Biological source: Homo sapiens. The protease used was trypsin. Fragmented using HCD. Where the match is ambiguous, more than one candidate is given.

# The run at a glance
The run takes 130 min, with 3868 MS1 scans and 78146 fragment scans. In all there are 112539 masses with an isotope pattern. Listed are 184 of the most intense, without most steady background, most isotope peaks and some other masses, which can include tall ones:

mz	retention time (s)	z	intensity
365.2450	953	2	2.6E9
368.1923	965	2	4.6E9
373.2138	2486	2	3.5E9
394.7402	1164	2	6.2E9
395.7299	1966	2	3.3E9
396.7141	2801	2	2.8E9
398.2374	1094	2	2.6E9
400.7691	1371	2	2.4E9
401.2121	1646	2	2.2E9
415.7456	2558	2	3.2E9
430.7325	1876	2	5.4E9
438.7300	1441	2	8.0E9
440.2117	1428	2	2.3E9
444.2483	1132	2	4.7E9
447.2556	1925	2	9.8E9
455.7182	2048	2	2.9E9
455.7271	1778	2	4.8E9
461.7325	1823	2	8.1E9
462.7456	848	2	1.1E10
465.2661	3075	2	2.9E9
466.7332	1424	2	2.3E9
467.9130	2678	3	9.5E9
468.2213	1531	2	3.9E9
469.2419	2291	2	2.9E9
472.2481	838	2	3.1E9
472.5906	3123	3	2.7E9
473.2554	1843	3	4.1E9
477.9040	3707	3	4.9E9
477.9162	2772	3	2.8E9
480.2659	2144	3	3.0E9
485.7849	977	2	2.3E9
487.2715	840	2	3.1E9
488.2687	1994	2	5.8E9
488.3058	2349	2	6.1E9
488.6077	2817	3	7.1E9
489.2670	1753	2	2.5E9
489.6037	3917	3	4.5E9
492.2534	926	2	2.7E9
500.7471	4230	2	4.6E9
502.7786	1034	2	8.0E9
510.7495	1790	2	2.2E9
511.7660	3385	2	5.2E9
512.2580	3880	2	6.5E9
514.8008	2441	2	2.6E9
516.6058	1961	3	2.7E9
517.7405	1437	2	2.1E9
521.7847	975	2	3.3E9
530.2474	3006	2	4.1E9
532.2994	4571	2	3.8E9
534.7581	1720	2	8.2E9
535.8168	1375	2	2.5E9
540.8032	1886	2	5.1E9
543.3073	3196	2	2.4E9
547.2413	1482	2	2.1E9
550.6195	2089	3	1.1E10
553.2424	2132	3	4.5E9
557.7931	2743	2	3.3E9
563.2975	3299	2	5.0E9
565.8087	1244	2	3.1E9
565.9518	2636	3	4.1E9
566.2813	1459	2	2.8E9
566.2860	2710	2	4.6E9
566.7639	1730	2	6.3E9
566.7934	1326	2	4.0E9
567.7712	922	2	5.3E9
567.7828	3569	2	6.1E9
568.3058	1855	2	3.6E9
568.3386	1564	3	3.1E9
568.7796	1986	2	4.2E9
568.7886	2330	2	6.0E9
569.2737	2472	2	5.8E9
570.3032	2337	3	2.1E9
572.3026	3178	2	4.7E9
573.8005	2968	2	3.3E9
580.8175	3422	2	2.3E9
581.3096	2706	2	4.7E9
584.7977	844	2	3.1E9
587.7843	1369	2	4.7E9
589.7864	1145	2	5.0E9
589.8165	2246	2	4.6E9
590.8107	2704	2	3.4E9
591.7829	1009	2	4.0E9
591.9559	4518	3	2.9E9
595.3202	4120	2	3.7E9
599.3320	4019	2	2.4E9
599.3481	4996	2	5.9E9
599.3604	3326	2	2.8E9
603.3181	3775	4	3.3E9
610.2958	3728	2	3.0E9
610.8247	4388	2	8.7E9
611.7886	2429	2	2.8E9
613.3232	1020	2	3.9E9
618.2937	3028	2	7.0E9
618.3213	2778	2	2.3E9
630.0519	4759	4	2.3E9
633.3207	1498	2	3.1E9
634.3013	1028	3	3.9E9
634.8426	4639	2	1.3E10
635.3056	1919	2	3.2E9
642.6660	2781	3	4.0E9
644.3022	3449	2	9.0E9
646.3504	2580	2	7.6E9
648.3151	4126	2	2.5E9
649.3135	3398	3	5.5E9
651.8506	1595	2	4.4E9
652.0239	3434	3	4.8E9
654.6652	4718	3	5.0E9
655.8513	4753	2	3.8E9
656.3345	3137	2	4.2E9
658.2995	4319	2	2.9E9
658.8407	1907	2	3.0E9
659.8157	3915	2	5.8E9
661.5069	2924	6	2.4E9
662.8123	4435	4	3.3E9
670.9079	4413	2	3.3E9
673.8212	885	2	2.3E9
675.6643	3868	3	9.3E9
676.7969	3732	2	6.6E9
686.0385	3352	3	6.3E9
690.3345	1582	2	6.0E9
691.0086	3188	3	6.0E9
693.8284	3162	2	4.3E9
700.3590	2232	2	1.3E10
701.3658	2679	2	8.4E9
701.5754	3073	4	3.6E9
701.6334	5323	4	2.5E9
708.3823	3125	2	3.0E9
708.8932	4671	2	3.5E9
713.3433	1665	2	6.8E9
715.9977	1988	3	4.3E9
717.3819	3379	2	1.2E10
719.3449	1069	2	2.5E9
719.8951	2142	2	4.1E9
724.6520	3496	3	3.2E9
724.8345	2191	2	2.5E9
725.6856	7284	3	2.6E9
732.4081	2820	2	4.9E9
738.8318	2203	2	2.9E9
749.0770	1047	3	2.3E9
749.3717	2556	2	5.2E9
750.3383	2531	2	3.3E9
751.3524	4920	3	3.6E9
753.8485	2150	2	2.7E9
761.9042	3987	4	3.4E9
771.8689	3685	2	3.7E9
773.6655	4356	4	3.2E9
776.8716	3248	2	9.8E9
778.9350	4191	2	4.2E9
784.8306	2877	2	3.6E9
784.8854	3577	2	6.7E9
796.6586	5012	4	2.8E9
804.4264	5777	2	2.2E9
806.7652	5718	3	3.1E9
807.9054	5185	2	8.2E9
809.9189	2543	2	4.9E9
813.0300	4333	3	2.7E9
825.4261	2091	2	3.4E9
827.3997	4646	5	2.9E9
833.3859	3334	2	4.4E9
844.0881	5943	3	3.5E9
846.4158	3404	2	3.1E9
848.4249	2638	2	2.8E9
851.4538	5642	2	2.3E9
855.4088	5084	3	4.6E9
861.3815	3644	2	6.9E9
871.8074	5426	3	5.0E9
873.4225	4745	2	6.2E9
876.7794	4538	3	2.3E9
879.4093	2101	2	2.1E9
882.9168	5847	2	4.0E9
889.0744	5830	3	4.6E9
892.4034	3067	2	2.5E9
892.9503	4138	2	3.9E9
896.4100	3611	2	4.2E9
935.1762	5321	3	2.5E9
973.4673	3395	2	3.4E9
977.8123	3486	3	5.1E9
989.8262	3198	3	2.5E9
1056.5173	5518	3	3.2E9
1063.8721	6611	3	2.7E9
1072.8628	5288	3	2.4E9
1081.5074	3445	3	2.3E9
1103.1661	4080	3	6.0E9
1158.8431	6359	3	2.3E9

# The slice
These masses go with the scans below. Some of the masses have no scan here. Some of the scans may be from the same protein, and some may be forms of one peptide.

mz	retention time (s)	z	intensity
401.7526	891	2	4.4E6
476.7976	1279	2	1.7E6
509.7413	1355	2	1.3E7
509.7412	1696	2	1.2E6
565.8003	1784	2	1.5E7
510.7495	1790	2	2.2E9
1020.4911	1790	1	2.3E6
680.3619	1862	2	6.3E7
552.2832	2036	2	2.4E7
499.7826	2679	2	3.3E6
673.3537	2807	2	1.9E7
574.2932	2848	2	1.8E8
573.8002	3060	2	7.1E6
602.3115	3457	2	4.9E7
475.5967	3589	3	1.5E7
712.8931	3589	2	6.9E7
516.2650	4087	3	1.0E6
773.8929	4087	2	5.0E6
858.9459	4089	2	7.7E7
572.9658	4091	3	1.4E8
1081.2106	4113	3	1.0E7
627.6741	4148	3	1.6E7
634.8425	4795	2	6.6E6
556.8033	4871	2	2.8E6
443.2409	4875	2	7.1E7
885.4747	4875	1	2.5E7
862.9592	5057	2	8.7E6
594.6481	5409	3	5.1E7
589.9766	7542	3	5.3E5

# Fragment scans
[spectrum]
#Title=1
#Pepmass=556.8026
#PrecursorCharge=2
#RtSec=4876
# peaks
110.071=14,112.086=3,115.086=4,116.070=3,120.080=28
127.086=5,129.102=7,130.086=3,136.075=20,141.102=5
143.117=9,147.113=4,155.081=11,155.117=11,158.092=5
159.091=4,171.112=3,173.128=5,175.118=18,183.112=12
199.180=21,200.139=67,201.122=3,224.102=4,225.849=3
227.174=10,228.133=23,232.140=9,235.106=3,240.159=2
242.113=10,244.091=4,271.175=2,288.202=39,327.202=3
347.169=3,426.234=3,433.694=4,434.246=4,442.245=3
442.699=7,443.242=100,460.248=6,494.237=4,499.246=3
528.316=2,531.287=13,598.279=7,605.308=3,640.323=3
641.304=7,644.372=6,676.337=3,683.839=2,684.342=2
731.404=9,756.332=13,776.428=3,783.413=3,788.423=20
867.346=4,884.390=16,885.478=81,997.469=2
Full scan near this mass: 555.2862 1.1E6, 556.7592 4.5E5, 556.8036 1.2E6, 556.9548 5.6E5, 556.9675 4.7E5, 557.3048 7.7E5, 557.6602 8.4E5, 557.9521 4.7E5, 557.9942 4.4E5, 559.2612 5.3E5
Assignment: NLPGSLAGDLR (0.99)
Peak annotations: 112.09 R-NH3 immonium | 127.09 int. PG-CO | 155.08 int. PG | 158.09 y1-NH3 | 173.13 int. SL-CO | 175.12 y1 | 183.11 int. SL-H2O | 200.14 a2 | 201.12 int. SL | 224.10 int. PGS-H2O | 228.13 b2 | 242.11 int. PGS | 244.09 int. AGD | 271.18 y2-NH3 | 288.20 y2 | 426.23 int. PGSLA | 443.24 y9^2+ | 460.25 y4 | 531.29 y5 | 644.37 y6 | 731.40 y7 | 788.42 y8 | 885.48 y9

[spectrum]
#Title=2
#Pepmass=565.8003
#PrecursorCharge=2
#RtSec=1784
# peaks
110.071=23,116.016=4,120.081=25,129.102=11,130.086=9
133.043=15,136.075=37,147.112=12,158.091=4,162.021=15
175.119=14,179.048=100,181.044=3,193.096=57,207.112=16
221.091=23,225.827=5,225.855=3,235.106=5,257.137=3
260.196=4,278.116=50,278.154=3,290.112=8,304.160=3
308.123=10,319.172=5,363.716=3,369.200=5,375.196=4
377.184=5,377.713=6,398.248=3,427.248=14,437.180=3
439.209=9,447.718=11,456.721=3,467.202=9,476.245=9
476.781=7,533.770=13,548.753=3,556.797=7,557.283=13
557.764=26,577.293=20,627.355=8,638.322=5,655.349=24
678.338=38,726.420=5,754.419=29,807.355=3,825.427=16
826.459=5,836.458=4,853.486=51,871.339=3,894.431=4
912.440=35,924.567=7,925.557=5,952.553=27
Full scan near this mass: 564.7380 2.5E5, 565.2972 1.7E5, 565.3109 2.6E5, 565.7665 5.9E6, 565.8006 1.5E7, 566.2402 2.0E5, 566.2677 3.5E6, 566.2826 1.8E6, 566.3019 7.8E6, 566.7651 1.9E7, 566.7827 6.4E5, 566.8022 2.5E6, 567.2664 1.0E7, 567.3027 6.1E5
Assignment: QLRQEVVVC[Carbamidomethyl] (0.98)
Peak annotations: 133.04 C(cam) immonium | 179.05 y1 | 278.12 y2 | 319.17 b5-H2O^2+ | 369.20 b6-NH3^2+ | 377.18 y3 | 377.71 b6^2+ | 398.25 b3 | 427.25 b7^2+ | 476.78 b8^2+ | 556.80 prec-H2O^2+ | 557.28 prec-NH3^2+ | 627.36 a5 | 638.32 b5-NH3 | 655.35 b5 | 726.42 a6 | 754.42 b6 | 836.46 b7-NH3 | 853.49 b7 | 952.55 b8

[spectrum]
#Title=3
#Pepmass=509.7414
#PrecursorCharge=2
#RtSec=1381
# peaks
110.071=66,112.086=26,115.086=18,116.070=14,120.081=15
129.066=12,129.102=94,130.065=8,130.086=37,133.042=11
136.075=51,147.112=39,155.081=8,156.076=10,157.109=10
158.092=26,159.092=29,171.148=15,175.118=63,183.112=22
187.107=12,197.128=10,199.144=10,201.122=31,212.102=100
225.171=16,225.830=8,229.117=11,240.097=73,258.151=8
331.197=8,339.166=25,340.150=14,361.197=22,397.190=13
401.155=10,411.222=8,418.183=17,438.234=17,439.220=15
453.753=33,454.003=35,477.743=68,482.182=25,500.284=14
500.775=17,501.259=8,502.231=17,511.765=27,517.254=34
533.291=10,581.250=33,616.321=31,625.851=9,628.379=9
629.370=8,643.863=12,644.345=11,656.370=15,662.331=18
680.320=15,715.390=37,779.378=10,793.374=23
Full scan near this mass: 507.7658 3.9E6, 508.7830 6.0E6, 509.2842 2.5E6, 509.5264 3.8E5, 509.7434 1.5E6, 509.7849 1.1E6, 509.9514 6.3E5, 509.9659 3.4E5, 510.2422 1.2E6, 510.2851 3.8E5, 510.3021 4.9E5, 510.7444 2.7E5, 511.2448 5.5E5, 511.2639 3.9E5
Assignment: QE[Dehydrated]VVVC[Carbamidomethyl]M[Oxidation]R (0.90)
Peak annotations: 112.09 R-NH3 immonium | 133.04 C(cam) immonium | 157.11 y1-H2O | 158.09 y1-NH3 | 175.12 y1 | 212.10 a2 | 240.10 b2 | 339.17 b3 | 418.18 y3-CH4SO | 438.23 b4 | 477.74 prec-CH4SO^2+ | 482.18 y3 | 517.25 y4-CH4SO | 581.25 y4 | 616.32 y5-CH4SO | 680.32 y5 | 715.39 y6-CH4SO

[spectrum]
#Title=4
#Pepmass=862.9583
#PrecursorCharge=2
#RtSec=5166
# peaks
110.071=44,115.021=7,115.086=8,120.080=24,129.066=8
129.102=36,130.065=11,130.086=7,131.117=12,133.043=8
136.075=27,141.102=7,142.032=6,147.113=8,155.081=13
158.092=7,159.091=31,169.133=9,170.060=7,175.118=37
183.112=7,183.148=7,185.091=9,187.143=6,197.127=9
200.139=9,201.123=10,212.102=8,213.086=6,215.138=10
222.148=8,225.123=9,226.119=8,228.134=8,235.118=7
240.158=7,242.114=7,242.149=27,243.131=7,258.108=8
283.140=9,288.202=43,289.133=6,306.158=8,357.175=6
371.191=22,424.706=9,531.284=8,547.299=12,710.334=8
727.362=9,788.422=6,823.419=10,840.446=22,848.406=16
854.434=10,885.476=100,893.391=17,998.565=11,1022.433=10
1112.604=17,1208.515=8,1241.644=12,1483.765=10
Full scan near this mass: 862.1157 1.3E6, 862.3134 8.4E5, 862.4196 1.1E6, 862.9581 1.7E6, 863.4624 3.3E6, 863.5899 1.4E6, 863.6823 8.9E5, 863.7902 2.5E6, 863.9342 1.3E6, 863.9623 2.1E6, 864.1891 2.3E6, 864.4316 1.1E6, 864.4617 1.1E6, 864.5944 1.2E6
Relative to scan 1, this peptide measures about 612.31 Da heavier. Shared peaks include scan 1's y1, y2, y5, y8 and y9. Moved by the same mass: scan 1's b2 to 840.45 (b7 here).
Assignment: IQELENLPGSLAGDLR (0.99)
Peak annotations: 129.07 int. AG | 155.08 int. PG | 158.09 y1-NH3 | 175.12 y1 | 183.11 int. SL-H2O | 200.14 int. NL-CO | 201.12 int. SL | 225.12 b2-NH3 | 228.13 int. NL | 242.11 int. PGS | 242.15 b2 | 258.11 int. QE | 288.20 y2 | 357.18 int. LEN | 371.19 b3 | 531.28 y5 | 710.33 b6-NH3 | 727.36 b6 | 788.42 y8 | 823.42 b7-NH3 | 840.45 b7 | 885.48 y9 | 998.57 y10 | 1112.60 y11 | 1241.64 y12 | 1483.77 y14

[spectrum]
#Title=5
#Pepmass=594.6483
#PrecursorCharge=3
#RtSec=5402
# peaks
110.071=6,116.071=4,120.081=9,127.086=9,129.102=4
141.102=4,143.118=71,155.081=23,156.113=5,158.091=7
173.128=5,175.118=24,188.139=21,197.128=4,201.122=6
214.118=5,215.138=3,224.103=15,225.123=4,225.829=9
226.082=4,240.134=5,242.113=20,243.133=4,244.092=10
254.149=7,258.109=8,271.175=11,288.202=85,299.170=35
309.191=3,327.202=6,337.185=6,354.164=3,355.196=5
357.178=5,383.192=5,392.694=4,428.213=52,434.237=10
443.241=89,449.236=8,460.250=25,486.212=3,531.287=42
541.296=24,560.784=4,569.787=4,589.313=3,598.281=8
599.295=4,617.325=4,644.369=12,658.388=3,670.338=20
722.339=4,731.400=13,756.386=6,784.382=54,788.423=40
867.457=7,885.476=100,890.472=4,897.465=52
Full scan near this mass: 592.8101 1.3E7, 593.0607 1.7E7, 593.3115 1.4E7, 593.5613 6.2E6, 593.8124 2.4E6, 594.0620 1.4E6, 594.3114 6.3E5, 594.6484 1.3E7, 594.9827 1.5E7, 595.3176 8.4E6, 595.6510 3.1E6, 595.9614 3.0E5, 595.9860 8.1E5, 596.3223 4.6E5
Compared with scan 4, this peptide measures about 57.02 Da heavier. Shared peaks include scan 4's y1, y2, y5, y8 and y9. Shifted by that mass: scan 4's b2 to 299.17, b3 to 428.21, b6 to 784.38, b7 to 897.47.
Assignment: [Carbamidomethyl]-IQELENLPGSLAGDLR (0.75); alternatively other (0.25)
Peak annotations: 127.09 int. PG-CO | 143.12 a1 | 155.08 int. PG | 158.09 y1-NH3 | 173.13 int. SL-CO | 175.12 y1 | 201.12 int. SL | 215.14 int. EL-CO | 224.10 int. PGS-H2O | 225.12 int. EL-H2O | 226.08 int. EN-H2O | 242.11 int. PGS | 243.13 int. EL | 244.09 int. EN | 258.11 int. QE | 271.18 a2 | 288.20 y2 | 299.17 b2 | 355.20 int. LPGS | 357.18 int. LEN | 428.21 b3 | 434.24 y9-H2O^2+ | 443.24 y9^2+ | 460.25 y4 | 531.29 y5 | 541.30 b4 | 644.37 y6 | 670.34 b5 | 731.40 y7 | 756.39 a6 | 784.38 b6 | 788.42 y8 | 867.46 y9-H2O | 885.48 y9 | 897.47 b7

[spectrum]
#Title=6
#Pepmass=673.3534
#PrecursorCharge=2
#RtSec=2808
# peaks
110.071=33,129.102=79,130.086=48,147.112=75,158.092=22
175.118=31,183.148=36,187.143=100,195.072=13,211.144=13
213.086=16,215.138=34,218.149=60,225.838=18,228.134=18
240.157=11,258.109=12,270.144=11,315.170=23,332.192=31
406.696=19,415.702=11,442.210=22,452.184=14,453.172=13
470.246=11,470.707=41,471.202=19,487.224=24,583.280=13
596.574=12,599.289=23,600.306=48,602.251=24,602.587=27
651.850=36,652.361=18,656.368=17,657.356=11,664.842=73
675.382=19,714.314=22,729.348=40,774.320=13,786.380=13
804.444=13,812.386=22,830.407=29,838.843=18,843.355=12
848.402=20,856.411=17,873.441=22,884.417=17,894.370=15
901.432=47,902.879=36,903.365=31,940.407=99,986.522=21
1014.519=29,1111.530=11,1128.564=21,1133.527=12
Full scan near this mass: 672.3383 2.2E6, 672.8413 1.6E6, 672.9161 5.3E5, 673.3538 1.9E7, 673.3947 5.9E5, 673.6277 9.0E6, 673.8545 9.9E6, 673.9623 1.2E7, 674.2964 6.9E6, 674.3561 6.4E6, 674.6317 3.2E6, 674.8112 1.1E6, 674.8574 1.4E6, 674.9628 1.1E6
Assignment: [Carbamyl]-RDTALETALNAK (0.25); alternatively other (0.75)
Peak annotations: 129.10 y1-H2O | 130.09 y1-NH3 | 147.11 y1 | 218.15 y2 | 332.19 y3 | 406.70 b7-H2O^2+ | 415.70 b7^2+ | 442.21 b8-H2O^2+ | 487.22 b4 | 583.28 b5-NH3 | 600.31 b5 | 664.84 prec-NH3^2+ | 729.35 b6 | 812.39 b7-H2O | 873.44 a8 | 884.42 b8-NH3 | 901.43 b8 | 986.52 a9 | 1014.52 b9 | 1111.53 b10-NH3 | 1128.56 b10

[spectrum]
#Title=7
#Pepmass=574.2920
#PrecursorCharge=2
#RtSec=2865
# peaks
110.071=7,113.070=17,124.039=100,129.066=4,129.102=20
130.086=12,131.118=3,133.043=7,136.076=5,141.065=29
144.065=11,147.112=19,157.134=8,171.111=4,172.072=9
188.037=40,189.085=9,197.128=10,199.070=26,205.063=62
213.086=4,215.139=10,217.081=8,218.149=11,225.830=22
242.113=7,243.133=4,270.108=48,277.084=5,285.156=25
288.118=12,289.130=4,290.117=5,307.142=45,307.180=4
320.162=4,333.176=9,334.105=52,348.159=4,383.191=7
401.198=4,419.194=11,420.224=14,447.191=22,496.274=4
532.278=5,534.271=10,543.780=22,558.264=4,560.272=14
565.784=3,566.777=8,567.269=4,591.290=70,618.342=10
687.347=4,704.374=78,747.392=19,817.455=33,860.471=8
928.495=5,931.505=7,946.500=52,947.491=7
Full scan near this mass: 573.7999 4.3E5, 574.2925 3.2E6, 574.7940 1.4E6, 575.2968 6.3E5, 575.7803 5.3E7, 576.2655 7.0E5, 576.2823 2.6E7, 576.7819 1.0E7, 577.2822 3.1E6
Assignment: DTALETALN[Deamidated]AK (0.99)
Peak annotations: 129.10 y1-H2O | 130.09 y1-NH3 | 147.11 y1 | 189.09 a2 | 199.07 b2-H2O | 217.08 b2 | 218.15 y2 | 270.11 b3-H2O | 288.12 b3 | 333.18 y3 | 383.19 b4-H2O | 401.20 b4 | 565.78 prec-NH3^2+ | 618.34 y6 | 747.39 y7 | 860.47 y8 | 931.51 y9

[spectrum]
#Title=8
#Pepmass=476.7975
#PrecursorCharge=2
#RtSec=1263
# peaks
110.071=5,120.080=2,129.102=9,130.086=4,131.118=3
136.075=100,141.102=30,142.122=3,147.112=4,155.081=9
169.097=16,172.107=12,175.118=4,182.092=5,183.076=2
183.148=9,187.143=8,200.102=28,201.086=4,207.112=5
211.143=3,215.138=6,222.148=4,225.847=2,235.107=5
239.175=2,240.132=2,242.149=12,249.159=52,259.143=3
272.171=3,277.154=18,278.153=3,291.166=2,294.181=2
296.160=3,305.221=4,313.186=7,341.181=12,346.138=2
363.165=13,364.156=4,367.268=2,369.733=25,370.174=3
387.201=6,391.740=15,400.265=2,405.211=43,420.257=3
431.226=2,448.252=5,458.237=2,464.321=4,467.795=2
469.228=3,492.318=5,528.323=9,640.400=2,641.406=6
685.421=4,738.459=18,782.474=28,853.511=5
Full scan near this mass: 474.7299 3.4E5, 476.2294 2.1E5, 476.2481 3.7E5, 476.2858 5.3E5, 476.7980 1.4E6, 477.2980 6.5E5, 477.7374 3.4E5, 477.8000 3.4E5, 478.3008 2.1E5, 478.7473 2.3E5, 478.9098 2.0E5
Assignment: ITPIQKPR (0.90)
Peak annotations: 175.12 y1 | 187.14 a2 | 215.14 b2 | 272.17 y2 | 294.18 b3-H2O | 369.73 y6^2+ | 400.27 y3 | 420.26 y7^2+ | 467.80 prec-H2O^2+ | 528.32 y4 | 641.41 y5 | 738.46 y6

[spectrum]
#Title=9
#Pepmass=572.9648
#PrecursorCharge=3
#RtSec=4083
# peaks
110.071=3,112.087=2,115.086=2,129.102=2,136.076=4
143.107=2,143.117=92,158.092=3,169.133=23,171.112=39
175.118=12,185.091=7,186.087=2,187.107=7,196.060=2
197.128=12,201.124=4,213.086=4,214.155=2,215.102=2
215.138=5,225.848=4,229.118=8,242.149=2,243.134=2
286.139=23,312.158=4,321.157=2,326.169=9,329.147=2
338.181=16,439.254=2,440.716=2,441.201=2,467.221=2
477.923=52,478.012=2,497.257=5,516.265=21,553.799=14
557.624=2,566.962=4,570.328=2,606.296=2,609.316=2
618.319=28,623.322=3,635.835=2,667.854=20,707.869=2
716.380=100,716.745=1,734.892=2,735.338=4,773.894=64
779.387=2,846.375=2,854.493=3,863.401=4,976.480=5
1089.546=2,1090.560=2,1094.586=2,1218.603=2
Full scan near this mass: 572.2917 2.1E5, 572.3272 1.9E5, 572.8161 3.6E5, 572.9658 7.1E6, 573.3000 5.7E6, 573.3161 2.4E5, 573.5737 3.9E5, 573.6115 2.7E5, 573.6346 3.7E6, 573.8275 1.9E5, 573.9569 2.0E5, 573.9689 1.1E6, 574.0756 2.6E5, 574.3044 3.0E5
Assignment: GLDPVEILQEREYR (0.99)
Peak annotations: 112.09 R-NH3 immonium | 136.08 Y immonium | 143.12 a2 | 158.09 y1-NH3 | 169.13 int. PV-CO | 171.11 b2 | 175.12 y1 | 185.09 int. DP-CO | 197.13 int. PV | 201.12 int. LD-CO | 213.09 int. DP | 214.16 int. LQ-CO | 215.14 int. EI-CO | 229.12 int. LD | 242.15 int. LQ | 243.13 int. EI | 286.14 b3 | 321.16 y2-NH3 | 326.17 int. LDP | 338.18 y2 | 439.25 int. PVEI | 440.72 y6^2+ | 467.22 y3 | 477.92 y11^3+ | 497.26 y7^2+ | 516.27 y12^3+ | 553.80 y8^2+ | 566.96 prec-H2O^3+ | 606.30 y4-NH3 | 609.32 y9-H2O^2+ | 618.32 y9^2+ | 623.32 y4 | 667.85 y10^2+ | 707.87 y11-NH3^2+ | 716.38 y11^2+ | 735.34 y5-NH3 | 773.89 y12^2+ | 863.40 y6-NH3 | 976.48 y7-NH3 | 1218.60 y9-NH3

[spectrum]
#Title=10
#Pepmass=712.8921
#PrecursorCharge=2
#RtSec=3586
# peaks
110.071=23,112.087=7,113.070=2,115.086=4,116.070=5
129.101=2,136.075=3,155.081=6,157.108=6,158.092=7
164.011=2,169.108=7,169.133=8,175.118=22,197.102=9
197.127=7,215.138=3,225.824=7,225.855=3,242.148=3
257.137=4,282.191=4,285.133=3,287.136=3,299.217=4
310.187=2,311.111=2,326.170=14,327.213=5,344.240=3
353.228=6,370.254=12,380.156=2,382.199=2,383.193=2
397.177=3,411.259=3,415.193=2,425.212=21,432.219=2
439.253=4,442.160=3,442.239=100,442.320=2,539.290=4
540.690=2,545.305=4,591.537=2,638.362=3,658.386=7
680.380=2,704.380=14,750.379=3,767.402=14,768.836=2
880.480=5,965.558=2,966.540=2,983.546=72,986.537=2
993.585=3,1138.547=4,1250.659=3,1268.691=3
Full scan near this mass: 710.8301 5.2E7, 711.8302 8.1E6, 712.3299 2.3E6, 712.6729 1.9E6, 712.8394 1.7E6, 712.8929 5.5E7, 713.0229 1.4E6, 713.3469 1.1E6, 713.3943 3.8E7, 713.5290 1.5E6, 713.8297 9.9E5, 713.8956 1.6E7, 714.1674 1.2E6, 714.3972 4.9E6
Assignment: RGLDPVEILQER (0.99)
Peak annotations: 112.09 R-NH3 immonium | 157.11 y1-H2O | 158.09 y1-NH3 | 169.13 int. PV-CO | 175.12 y1 | 197.10 b2-NH3 | 197.13 int. PV | 242.15 int. LQ | 287.14 y2-NH3 | 299.22 a3 | 310.19 b3-NH3 | 326.17 int. LDP | 327.21 b3 | 383.19 int. GLDP | 415.19 y3-NH3 | 425.21 b4-NH3 | 432.22 y3 | 439.25 int. PVEI | 442.24 b4 | 539.29 b5 | 545.31 y4 | 638.36 b6 | 658.39 y5 | 704.38 prec-NH3^2+ | 750.38 b7-NH3 | 767.40 b7 | 880.48 b8 | 983.55 y8 | 993.59 b9 | 1250.66 b11 | 1268.69 y11

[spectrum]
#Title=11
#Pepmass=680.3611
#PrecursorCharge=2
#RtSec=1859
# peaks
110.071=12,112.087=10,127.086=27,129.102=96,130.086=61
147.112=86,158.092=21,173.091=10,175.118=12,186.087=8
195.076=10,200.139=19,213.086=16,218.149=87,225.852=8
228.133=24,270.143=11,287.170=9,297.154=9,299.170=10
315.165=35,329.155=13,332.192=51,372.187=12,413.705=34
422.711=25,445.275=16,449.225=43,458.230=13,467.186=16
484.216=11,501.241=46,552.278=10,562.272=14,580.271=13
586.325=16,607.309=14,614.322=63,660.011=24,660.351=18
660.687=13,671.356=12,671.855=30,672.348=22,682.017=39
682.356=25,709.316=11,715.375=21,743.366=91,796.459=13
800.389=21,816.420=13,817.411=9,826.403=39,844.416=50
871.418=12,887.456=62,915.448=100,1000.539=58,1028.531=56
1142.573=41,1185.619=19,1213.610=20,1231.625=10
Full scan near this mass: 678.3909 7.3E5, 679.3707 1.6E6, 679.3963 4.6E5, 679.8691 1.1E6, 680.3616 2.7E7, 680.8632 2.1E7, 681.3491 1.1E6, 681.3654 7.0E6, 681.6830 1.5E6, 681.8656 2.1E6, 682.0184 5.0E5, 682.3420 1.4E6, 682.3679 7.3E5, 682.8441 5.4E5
Assignment: RD[Carbamidomethyl]TALETALNAK (0.35); alternatively [Carbamidomethyl]-RDTALETALNAK (0.30); alternatively other (0.35)
Peak annotations (first sequence): 112.09 R-NH3 immonium | 129.10 y1-H2O | 130.09 y1-NH3 | 147.11 y1 | 158.09 int. NA-CO | 173.09 int. TA | 186.09 int. NA | 200.14 y2-H2O | 218.15 y2 | 228.13 int. LN | 299.17 int. ALN | 315.17 y3-NH3 | 329.16 b2 | 332.19 y3 | 372.19 b6^2+ | 413.71 b7-H2O^2+ | 422.71 b7^2+ | 445.28 y4 | 449.23 b8-H2O^2+ | 458.23 b8^2+ | 484.22 b4-NH3 | 501.24 b4 | 586.33 a5 | 607.31 b11^2+ | 614.32 b5 | 671.36 prec-H2O^2+ | 671.86 prec-NH3^2+ | 715.38 a6 | 743.37 b6 | 816.42 a7 | 826.40 b7-H2O | 844.42 b7 | 887.46 a8 | 915.45 b8 | 1000.54 a9 | 1028.53 b9 | 1142.57 b10 | 1185.62 a11 | 1213.61 b11

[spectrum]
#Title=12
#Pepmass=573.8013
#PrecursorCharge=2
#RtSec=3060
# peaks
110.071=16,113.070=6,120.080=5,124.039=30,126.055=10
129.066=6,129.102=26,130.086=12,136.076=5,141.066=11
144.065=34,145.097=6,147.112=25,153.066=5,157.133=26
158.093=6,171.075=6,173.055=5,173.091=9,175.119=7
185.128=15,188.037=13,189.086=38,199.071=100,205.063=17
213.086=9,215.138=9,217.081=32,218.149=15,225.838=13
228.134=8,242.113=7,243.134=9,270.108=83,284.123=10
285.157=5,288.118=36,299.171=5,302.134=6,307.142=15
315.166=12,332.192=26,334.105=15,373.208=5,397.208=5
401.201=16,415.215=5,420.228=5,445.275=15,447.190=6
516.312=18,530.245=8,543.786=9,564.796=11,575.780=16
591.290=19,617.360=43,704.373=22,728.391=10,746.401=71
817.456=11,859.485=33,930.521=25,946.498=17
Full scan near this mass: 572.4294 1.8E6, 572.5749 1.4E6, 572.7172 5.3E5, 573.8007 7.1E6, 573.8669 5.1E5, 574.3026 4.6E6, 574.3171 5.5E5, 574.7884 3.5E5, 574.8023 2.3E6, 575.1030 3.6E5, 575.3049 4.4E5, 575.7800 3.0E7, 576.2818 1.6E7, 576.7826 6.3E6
Compared with scan 7, the neutral mass is about 0.98 Da lighter. The peaks in common include scan 7's b2, b3, b4, y1 and y2. Shifted by that mass: that scan's y3 to 332.19, y6 to 617.36, y7 to 746.40, y8 to 859.49, y9 to 930.52.
Assignment: DTALETALNAK (0.99)
Peak annotations: 129.10 y1-H2O | 130.09 y1-NH3 | 145.10 int. TA-CO | 147.11 y1 | 157.13 int. AL-CO | 173.09 int. TA | 185.13 int. AL | 189.09 a2 | 199.07 b2-H2O | 215.14 int. LE-CO | 217.08 b2 | 218.15 y2 | 228.13 int. LN | 243.13 int. LE | 270.11 b3-H2O | 284.12 int. ETA-H2O | 288.12 b3 | 299.17 int. ALN | 302.13 int. ETA | 315.17 y3-NH3 | 332.19 y3 | 373.21 a4 | 401.20 b4 | 415.22 int. TALE | 445.28 y4 | 516.31 y5 | 530.25 b5 | 564.80 prec-H2O^2+ | 617.36 y6 | 728.39 y7-H2O | 746.40 y7 | 859.49 y8 | 930.52 y9

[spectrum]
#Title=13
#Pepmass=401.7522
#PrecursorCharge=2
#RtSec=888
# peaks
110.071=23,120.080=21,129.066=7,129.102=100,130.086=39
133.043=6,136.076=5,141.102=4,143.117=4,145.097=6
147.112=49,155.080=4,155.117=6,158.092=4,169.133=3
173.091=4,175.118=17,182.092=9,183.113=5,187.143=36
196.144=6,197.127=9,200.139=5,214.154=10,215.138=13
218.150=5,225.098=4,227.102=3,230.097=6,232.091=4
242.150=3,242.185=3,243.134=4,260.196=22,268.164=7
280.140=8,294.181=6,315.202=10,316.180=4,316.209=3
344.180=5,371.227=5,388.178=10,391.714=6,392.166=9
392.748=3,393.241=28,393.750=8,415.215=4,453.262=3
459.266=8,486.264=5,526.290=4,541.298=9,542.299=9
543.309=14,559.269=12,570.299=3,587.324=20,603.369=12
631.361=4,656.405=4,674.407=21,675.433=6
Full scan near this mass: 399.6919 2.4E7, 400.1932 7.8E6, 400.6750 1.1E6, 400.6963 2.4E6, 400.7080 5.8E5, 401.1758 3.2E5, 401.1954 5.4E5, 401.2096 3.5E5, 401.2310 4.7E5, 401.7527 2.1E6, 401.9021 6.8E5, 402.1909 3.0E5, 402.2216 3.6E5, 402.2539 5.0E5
Assignment: KATIELK (0.95)
Peak annotations: 129.10 y1-H2O | 130.09 y1-NH3 | 147.11 y1 | 183.11 b2-NH3 | 200.14 b2 | 242.19 y2-H2O | 260.20 y2 | 344.18 int. TIE | 371.23 y3-H2O | 392.75 prec-H2O^2+ | 393.24 prec-NH3^2+ | 415.22 int. ATIE | 526.29 b5-NH3 | 543.31 b5 | 603.37 y5 | 674.41 y6

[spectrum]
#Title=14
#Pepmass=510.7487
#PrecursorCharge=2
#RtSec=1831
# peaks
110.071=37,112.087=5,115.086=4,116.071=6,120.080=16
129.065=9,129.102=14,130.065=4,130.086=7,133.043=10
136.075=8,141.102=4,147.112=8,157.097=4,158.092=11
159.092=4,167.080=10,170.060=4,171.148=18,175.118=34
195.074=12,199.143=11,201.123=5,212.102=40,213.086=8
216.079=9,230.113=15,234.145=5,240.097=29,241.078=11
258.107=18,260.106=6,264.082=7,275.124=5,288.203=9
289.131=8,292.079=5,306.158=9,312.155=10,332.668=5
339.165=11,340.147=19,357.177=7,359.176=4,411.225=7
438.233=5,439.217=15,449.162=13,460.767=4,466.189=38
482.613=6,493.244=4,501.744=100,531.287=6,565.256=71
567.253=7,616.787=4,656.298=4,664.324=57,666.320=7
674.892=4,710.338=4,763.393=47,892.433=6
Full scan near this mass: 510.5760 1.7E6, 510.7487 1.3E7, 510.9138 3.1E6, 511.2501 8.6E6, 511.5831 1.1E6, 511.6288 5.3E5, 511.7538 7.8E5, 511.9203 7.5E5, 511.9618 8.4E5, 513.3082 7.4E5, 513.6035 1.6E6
Assignment: QEVVVC[Carbamidomethyl]MR (0.99)
Peak annotations: 112.09 R-NH3 immonium | 133.04 C(cam) immonium | 158.09 y1-NH3 | 171.15 int. VV-CO | 175.12 y1 | 199.14 int. VV | 230.11 a2 | 240.10 b2-H2O | 241.08 b2-NH3 | 258.11 b2 | 260.11 int. VC[Carbamidomethyl] | 264.08 int. C[Carbamidomethyl]M-CO | 289.13 y2-NH3 | 292.08 int. C[Carbamidomethyl]M | 306.16 y2 | 332.67 y5^2+ | 339.17 b3-H2O | 340.15 b3-NH3 | 357.18 b3 | 359.18 int. VVC[Carbamidomethyl] | 438.23 b4-H2O | 439.22 b4-NH3 | 449.16 y3-NH3 | 466.19 y3 | 501.74 prec-H2O^2+ | 565.26 y4 | 664.32 y5 | 763.39 y6 | 892.43 y7

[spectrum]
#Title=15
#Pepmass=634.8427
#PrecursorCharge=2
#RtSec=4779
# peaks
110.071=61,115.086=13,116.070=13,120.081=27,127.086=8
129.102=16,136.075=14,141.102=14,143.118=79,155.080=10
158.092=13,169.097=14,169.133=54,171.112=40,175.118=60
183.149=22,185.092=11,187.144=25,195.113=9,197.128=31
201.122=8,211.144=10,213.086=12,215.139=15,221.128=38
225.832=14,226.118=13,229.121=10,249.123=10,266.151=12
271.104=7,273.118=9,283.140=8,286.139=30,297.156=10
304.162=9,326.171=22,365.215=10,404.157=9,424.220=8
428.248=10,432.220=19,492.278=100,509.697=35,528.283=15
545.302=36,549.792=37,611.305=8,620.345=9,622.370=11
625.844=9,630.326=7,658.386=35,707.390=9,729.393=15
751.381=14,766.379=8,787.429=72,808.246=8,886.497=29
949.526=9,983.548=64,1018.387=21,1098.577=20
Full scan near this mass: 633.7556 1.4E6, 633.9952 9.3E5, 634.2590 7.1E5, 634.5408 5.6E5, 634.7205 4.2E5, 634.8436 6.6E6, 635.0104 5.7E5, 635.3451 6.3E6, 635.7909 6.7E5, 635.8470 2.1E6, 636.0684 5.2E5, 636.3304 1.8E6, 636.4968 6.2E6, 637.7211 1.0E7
Relative to scan 10, the neutral mass is about 156.10 Da lighter. Recurring here: scan 10's y1, y3, y4, y5 and y8. Moved by the same mass: that scan's b3 to 171.11 (b2 here), b4 to 286.14 (b3 here), b7 to 611.31 (b6 here).
Assignment: GLDPVEILQER (0.99)
Peak annotations: 143.12 a2 | 158.09 y1-NH3 | 169.13 int. PV-CO | 171.11 b2 | 175.12 y1 | 185.09 int. DP-CO | 197.13 int. PV | 213.09 int. DP | 286.14 b3 | 304.16 y2 | 326.17 int. LDP | 432.22 y3 | 492.28 y8^2+ | 545.30 y4 | 549.79 y9^2+ | 611.31 b6 | 625.84 prec-H2O^2+ | 658.39 y5 | 787.43 y6 | 886.50 y7 | 983.55 y8 | 1098.58 y9

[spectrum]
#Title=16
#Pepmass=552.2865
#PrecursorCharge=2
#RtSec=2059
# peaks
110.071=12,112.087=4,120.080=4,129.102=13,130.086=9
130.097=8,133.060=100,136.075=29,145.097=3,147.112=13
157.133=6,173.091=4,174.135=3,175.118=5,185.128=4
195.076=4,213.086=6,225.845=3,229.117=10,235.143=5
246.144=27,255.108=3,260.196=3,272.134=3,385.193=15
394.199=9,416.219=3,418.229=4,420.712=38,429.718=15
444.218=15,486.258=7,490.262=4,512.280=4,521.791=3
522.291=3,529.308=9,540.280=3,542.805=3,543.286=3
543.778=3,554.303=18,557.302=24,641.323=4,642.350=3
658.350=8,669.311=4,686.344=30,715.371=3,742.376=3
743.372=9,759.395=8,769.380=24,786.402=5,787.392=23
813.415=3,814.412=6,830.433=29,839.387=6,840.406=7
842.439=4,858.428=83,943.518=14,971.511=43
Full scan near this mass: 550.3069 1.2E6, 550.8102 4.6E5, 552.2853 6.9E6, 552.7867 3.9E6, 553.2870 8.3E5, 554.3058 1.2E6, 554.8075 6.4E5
Assignment: RDTALETALN (0.99)
Peak annotations: 112.09 R-NH3 immonium | 133.06 y1 | 145.10 int. TA-CO | 157.13 int. AL-CO | 173.09 int. TA | 185.13 int. AL | 229.12 y2-NH3 | 246.14 y2 | 255.11 b2-NH3 | 272.13 b2 | 385.19 b7-H2O^2+ | 394.20 b7^2+ | 418.23 y4 | 420.71 b8-H2O^2+ | 429.72 b8^2+ | 444.22 b4 | 486.26 b9^2+ | 529.31 a5 | 540.28 b5-NH3 | 543.29 prec-H2O^2+ | 543.78 prec-NH3^2+ | 557.30 b5 | 658.35 a6 | 669.31 b6-NH3 | 686.34 b6 | 759.40 a7 | 769.38 b7-H2O | 787.39 b7 | 830.43 a8 | 858.43 b8 | 943.52 a9 | 971.51 b9

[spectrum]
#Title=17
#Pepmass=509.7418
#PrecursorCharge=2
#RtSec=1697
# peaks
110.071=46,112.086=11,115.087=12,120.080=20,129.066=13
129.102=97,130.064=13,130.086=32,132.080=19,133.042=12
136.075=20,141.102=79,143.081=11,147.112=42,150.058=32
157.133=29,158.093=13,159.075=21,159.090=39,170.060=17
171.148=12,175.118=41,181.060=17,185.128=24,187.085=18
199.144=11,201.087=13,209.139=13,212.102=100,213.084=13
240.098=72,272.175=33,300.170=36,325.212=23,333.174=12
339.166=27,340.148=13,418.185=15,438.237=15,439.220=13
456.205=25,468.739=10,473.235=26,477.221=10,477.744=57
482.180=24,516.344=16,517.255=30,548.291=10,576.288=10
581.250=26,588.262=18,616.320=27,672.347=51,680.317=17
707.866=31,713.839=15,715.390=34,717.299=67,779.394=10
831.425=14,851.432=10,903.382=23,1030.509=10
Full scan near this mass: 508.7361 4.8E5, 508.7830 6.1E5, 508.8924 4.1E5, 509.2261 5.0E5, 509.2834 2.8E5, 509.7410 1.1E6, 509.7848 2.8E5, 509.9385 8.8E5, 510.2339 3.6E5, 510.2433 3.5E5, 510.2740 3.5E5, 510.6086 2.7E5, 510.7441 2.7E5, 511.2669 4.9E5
The same precursor as scan 3, but 5 min later. Shared peaks include that scan's b2, b3, b4, y1, y3, y4 and y5.
Assignment: QE[Dehydrated]VVVC[Carbamidomethyl]M[Oxidation]R (0.90)
Peak annotations: 112.09 R-NH3 immonium | 133.04 C(cam) immonium | 158.09 y1-NH3 | 175.12 y1 | 212.10 a2 | 240.10 b2 | 339.17 b3 | 418.19 y3-CH4SO | 438.24 b4 | 477.74 prec-CH4SO^2+ | 482.18 y3 | 517.26 y4-CH4SO | 581.25 y4 | 616.32 y5-CH4SO | 680.32 y5 | 715.39 y6-CH4SO | 779.39 y6

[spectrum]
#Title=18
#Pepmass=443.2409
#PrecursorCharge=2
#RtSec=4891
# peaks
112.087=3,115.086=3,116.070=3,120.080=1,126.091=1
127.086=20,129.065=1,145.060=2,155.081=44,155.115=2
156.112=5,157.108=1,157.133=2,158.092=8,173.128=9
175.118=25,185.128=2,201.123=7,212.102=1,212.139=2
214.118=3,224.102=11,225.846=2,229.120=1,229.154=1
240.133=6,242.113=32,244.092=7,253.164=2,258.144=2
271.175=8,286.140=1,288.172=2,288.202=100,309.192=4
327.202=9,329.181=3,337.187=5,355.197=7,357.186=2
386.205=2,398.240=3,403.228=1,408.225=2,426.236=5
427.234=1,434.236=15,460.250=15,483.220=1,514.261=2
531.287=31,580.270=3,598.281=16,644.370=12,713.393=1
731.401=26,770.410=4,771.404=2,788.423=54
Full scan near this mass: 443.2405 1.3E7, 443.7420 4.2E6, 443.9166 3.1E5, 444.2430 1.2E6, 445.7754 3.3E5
Relative to scan 1, the neutral mass is about 227.12 Da lighter. The peaks in common include that scan's y1, y2, y4, y5, y6, y7 and y8.
Assignment: PGSLAGDLR (0.99)
Peak annotations: 112.09 R-NH3 immonium | 127.09 a2 | 129.07 int. AG | 145.06 int. GS | 155.08 b2 | 157.11 y1-H2O | 157.13 int. LA-CO | 158.09 y1-NH3 | 173.13 int. SL-CO | 175.12 y1 | 185.13 int. LA | 201.12 int. SL | 214.12 a3 | 224.10 b3-H2O | 240.13 int. GSL-H2O | 242.11 b3 | 244.09 int. AGD | 258.14 int. GSL | 271.18 y2-NH3 | 286.14 int. GDL | 288.20 y2 | 327.20 a4 | 329.18 int. GSLA | 337.19 b4-H2O | 355.20 b4 | 386.21 y3-NH3 | 398.24 a5 | 403.23 y3 | 408.23 b5-H2O | 426.24 b5 | 434.24 prec-H2O^2+ | 460.25 y4 | 514.26 y5-NH3 | 531.29 y5 | 580.27 b7-H2O | 598.28 b7 | 644.37 y6 | 713.39 y7-H2O | 731.40 y7 | 770.41 y8-H2O | 771.40 y8-NH3 | 788.42 y8

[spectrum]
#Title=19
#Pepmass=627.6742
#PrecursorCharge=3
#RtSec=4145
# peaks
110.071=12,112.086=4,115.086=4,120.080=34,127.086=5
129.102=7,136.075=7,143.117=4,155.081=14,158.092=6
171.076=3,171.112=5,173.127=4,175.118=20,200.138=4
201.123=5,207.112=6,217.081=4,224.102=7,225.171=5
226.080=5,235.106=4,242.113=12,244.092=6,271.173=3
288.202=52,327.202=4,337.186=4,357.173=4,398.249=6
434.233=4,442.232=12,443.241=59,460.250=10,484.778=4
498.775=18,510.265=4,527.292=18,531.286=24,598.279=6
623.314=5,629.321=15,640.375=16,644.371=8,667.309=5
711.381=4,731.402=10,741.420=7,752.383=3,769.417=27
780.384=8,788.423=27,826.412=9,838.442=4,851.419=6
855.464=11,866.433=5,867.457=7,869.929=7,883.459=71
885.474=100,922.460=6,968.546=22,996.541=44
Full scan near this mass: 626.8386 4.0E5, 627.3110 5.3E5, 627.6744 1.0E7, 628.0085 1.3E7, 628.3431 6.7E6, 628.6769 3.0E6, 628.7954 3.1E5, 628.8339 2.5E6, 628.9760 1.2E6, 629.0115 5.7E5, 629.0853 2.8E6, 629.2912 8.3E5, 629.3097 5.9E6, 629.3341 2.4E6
Against scan 4, this peptide measures about 156.10 Da heavier. The peaks in common include scan 4's y1, y2, y5, y8 and y9. Shifted by that mass: scan 4's b2 to 398.25 (b3 here), b3 to 527.29 (b4 here), b6 to 883.46 (b7 here), b7 to 996.54 (b8 here).
Assignment: RIQELENLPGSLAGDLR (0.99)
Peak annotations: 112.09 R-NH3 immonium | 127.09 b2-NH3^2+ | 155.08 int. PG | 158.09 y1-NH3 | 173.13 int. SL-CO | 175.12 y1 | 201.12 int. SL | 224.10 int. PGS-H2O | 226.08 int. EN-H2O | 242.11 int. PGS | 244.09 int. EN | 271.17 y2-NH3 | 288.20 y2 | 357.17 int. LEN | 398.25 b3 | 434.23 y9-H2O^2+ | 442.23 b7^2+ | 443.24 y9^2+ | 460.25 y4 | 498.78 b8^2+ | 510.27 b4-NH3 | 527.29 b4 | 531.29 y5 | 640.38 b5 | 644.37 y6 | 711.38 b13^2+ | 731.40 y7 | 741.42 a6 | 752.38 b6-NH3 | 769.42 b6 | 788.42 y8 | 855.46 a7 | 866.43 b7-NH3 | 867.46 y9-H2O | 883.46 b7 | 885.47 y9 | 968.55 a8 | 996.54 b8

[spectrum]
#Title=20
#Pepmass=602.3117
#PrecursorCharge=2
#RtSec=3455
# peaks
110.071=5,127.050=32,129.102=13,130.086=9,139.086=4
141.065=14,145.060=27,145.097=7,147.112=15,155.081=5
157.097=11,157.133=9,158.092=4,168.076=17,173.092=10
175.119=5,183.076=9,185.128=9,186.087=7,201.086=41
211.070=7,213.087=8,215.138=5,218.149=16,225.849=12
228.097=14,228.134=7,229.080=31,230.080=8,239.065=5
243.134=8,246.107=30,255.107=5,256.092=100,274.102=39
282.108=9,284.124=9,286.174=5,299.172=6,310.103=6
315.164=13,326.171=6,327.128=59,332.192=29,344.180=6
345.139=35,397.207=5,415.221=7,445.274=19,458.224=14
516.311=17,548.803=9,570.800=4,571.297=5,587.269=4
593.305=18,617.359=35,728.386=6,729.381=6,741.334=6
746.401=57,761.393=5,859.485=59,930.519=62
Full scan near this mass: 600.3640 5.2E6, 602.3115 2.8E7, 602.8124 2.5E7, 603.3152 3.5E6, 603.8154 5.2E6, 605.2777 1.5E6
Relative to scan 12, the neutral mass is about 57.02 Da heavier. The peaks in common include scan 12's y2, y3, y4, y5, y6, y7, y8 and y9. Shifted by that mass: scan 12's b2 to 274.10, b3 to 345.14, b4 to 458.22, b5 to 587.27.
Assignment: [Carbamidomethyl]-DTALETALNAK (0.70); alternatively other (0.30)
Peak annotations: 129.10 y1-H2O | 130.09 y1-NH3 | 145.06 a1 | 145.10 int. TA-CO | 147.11 y1 | 155.08 int. TA-H2O | 157.13 int. AL-CO | 158.09 int. NA-CO | 173.09 int. TA | 185.13 int. AL | 186.09 int. NA | 215.14 int. LE-CO | 218.15 y2 | 228.13 int. LN | 243.13 int. LE | 246.11 a2 | 256.09 b2-H2O | 274.10 b2 | 286.17 int. TAL | 299.17 int. ALN | 315.16 y3-NH3 | 326.17 int. LET-H2O | 327.13 b3-H2O | 332.19 y3 | 344.18 int. LET | 345.14 b3 | 445.27 y4 | 458.22 b4 | 516.31 y5 | 587.27 b5 | 593.31 prec-H2O^2+ | 617.36 y6 | 728.39 y7-H2O | 729.38 y7-NH3 | 741.33 b7-H2O | 746.40 y7 | 859.49 y8 | 930.52 y9

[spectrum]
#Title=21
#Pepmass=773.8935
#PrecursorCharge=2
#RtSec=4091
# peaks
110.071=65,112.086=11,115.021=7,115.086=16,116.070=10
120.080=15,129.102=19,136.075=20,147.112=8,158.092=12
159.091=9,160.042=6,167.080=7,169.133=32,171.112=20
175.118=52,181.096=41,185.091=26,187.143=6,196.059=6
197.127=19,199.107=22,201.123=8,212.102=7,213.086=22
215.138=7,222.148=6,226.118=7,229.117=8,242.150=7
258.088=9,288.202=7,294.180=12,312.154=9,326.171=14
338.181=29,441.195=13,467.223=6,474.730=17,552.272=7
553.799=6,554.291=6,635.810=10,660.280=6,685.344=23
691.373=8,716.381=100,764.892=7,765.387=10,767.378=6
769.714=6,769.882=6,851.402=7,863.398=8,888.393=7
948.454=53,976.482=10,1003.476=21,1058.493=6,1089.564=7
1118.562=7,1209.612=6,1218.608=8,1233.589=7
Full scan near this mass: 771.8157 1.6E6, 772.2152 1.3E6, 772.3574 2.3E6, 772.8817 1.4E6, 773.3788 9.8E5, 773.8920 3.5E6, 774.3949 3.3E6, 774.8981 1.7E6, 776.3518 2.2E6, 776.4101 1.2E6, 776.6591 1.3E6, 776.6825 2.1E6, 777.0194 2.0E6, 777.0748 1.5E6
Against scan 9, the neutral mass is about 170.10 Da lighter. The peaks in common include scan 9's y1, y2, y3, y8^2+ and y11^2+.
Assignment: DPVEILQEREYR (0.99)
Peak annotations: 112.09 R-NH3 immonium | 136.08 Y immonium | 158.09 y1-NH3 | 175.12 y1 | 185.09 a2 | 213.09 b2 | 312.15 b3 | 326.17 int. PVE | 338.18 y2 | 441.20 b4 | 467.22 y3 | 553.80 y8^2+ | 716.38 y11^2+ | 764.89 prec-H2O^2+ | 765.39 prec-NH3^2+ | 863.40 y6-NH3 | 976.48 y7-NH3 | 1089.56 y8-NH3 | 1209.61 b10 | 1218.61 y9-NH3

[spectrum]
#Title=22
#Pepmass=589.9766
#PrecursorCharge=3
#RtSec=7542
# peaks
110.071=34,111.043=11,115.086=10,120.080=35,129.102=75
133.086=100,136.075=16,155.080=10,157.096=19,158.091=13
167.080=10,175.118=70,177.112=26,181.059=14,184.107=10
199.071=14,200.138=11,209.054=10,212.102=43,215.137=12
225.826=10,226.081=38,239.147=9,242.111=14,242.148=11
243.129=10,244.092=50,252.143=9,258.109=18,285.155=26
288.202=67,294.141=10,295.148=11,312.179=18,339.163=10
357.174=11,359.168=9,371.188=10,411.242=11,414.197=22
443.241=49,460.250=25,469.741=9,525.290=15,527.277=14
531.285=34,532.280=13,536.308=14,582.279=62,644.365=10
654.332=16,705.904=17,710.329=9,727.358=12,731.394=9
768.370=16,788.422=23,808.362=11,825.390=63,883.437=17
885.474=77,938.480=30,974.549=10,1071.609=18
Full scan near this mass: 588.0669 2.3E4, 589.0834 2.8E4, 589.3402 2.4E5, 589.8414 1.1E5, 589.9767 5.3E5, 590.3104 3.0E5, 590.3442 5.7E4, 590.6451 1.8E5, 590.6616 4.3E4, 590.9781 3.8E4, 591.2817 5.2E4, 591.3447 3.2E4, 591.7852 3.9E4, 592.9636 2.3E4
Against scan 4, this peptide measures about 43.01 Da heavier. Shared peaks include that scan's y1, y2, y5, y8 and y9. Moved by the same mass: scan 4's b2 to 285.16, b3 to 414.20, b7 to 883.44.
Assignment: [Carbamyl]-IQELENLPGSLAGDLR (0.90)
Peak annotations: 129.10 a1 | 157.10 b1 | 158.09 y1-NH3 | 175.12 y1 | 242.11 int. PGS | 242.15 int. LAG | 244.09 int. AGD | 285.16 b2 | 288.20 y2 | 339.16 int. LEN-H2O | 357.17 int. LEN | 371.19 int. QEL | 414.20 b3 | 443.24 y9^2+ | 460.25 y4 | 527.28 b4 | 531.29 y5 | 644.37 y6 | 731.39 y7 | 788.42 y8 | 883.44 b7 | 885.47 y9

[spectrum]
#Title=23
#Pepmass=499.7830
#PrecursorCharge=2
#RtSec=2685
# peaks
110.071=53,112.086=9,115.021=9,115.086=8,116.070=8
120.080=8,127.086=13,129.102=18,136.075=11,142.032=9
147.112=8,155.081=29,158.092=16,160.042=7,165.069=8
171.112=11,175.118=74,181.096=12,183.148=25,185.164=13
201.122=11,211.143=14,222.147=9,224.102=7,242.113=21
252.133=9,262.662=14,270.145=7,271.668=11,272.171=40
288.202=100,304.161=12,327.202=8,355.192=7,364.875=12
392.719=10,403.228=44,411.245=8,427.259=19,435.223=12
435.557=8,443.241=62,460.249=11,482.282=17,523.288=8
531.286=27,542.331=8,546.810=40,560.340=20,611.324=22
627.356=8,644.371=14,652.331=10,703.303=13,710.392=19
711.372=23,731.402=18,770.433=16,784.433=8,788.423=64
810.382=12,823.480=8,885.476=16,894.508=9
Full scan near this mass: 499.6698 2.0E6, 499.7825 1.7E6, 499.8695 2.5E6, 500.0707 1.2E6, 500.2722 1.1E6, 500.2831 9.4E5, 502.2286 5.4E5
Against scan 18, the neutral mass is about 113.08 Da heavier. The peaks in common include scan 18's y1, y2, y3, y4, y5, y6, y7 and y8. Moved by the same mass: scan 18's b3 to 355.19 (b4 here), b7 to 711.37 (b8 here).
Assignment: LPGSLAGDLR (0.99)
Peak annotations: 112.09 R-NH3 immonium | 127.09 int. PG-CO | 155.08 int. PG | 158.09 y1-NH3 | 175.12 y1 | 183.15 a2 | 201.12 int. SL | 211.14 b2 | 224.10 int. PGS-H2O | 242.11 int. PGS | 288.20 y2 | 327.20 a4 | 355.19 b4 | 403.23 y3 | 443.24 y9^2+ | 460.25 y4 | 531.29 y5 | 644.37 y6 | 711.37 b8 | 731.40 y7 | 788.42 y8 | 885.48 y9

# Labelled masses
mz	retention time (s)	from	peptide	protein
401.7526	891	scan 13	KATIELK	SMARCA4 (or a close relative)
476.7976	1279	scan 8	ITPIQKPR	SMARCA4
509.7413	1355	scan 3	QE[Dehydrated]VVVC[Carbamidomethyl]M[Oxidation]R	SMARCA4
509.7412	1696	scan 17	QE[Dehydrated]VVVC[Carbamidomethyl]M[Oxidation]R	SMARCA4
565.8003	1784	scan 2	QLRQEVVVC[Carbamidomethyl]	SMARCA4
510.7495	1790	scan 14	QEVVVC[Carbamidomethyl]MR	SMARCA4
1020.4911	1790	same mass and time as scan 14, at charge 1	QEVVVC[Carbamidomethyl]MR	SMARCA4
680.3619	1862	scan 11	RD[Carbamidomethyl]TALETALNAK (only a guess)	SMARCA4, if the peptide is right
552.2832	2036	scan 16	RDTALETALN	SMARCA4
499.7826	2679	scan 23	LPGSLAGDLR	SMARCA4
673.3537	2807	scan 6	[Carbamyl]-RDTALETALNAK (only a guess)	SMARCA4, if the peptide is right
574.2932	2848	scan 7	DTALETALN[Deamidated]AK	SMARCA4
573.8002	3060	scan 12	DTALETALNAK	SMARCA4
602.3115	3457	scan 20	[Carbamidomethyl]-DTALETALNAK (uncertain)	SMARCA4, if the peptide is right
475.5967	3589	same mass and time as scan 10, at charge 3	RGLDPVEILQER	SMARCA4
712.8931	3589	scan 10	RGLDPVEILQER	SMARCA4
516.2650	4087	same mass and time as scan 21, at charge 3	DPVEILQEREYR	SMARCA4 (or a close relative)
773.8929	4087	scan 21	DPVEILQEREYR	SMARCA4 (or a close relative)
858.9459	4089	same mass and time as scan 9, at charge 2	GLDPVEILQEREYR	SMARCA4 (or a close relative)
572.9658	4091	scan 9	GLDPVEILQEREYR	SMARCA4 (or a close relative)
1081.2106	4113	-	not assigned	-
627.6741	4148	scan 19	RIQELENLPGSLAGDLR	SMARCA4
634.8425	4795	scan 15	GLDPVEILQER	SMARCA4 (or a close relative)
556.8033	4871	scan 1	NLPGSLAGDLR	SMARCA4
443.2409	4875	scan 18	PGSLAGDLR	SMARCA4
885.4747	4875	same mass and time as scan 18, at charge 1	PGSLAGDLR	SMARCA4
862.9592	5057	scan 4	IQELENLPGSLAGDLR	SMARCA4
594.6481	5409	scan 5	[Carbamidomethyl]-IQELENLPGSLAGDLR (uncertain)	SMARCA4, if the peptide is right
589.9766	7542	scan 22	[Carbamyl]-IQELENLPGSLAGDLR	SMARCA4

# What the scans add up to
- Scans 1, 2, 3, 4, 7, 8, 9, 10, 12, 13, 14, 15, 16, 17, 18, 19, 21, 22 and 23: 15 peptides of SWI/SNF-related matrix-associated actin-dependent regulator of chromatin subfamily A member 4 (SMARCA4, P51532). These scans cover residues 352-373, 381-397, 399-405 and 415-437 of its 1647 residues. 4 of the peptides could also come from a close relative. Scans 5, 6, 11 and 20 may belong here too.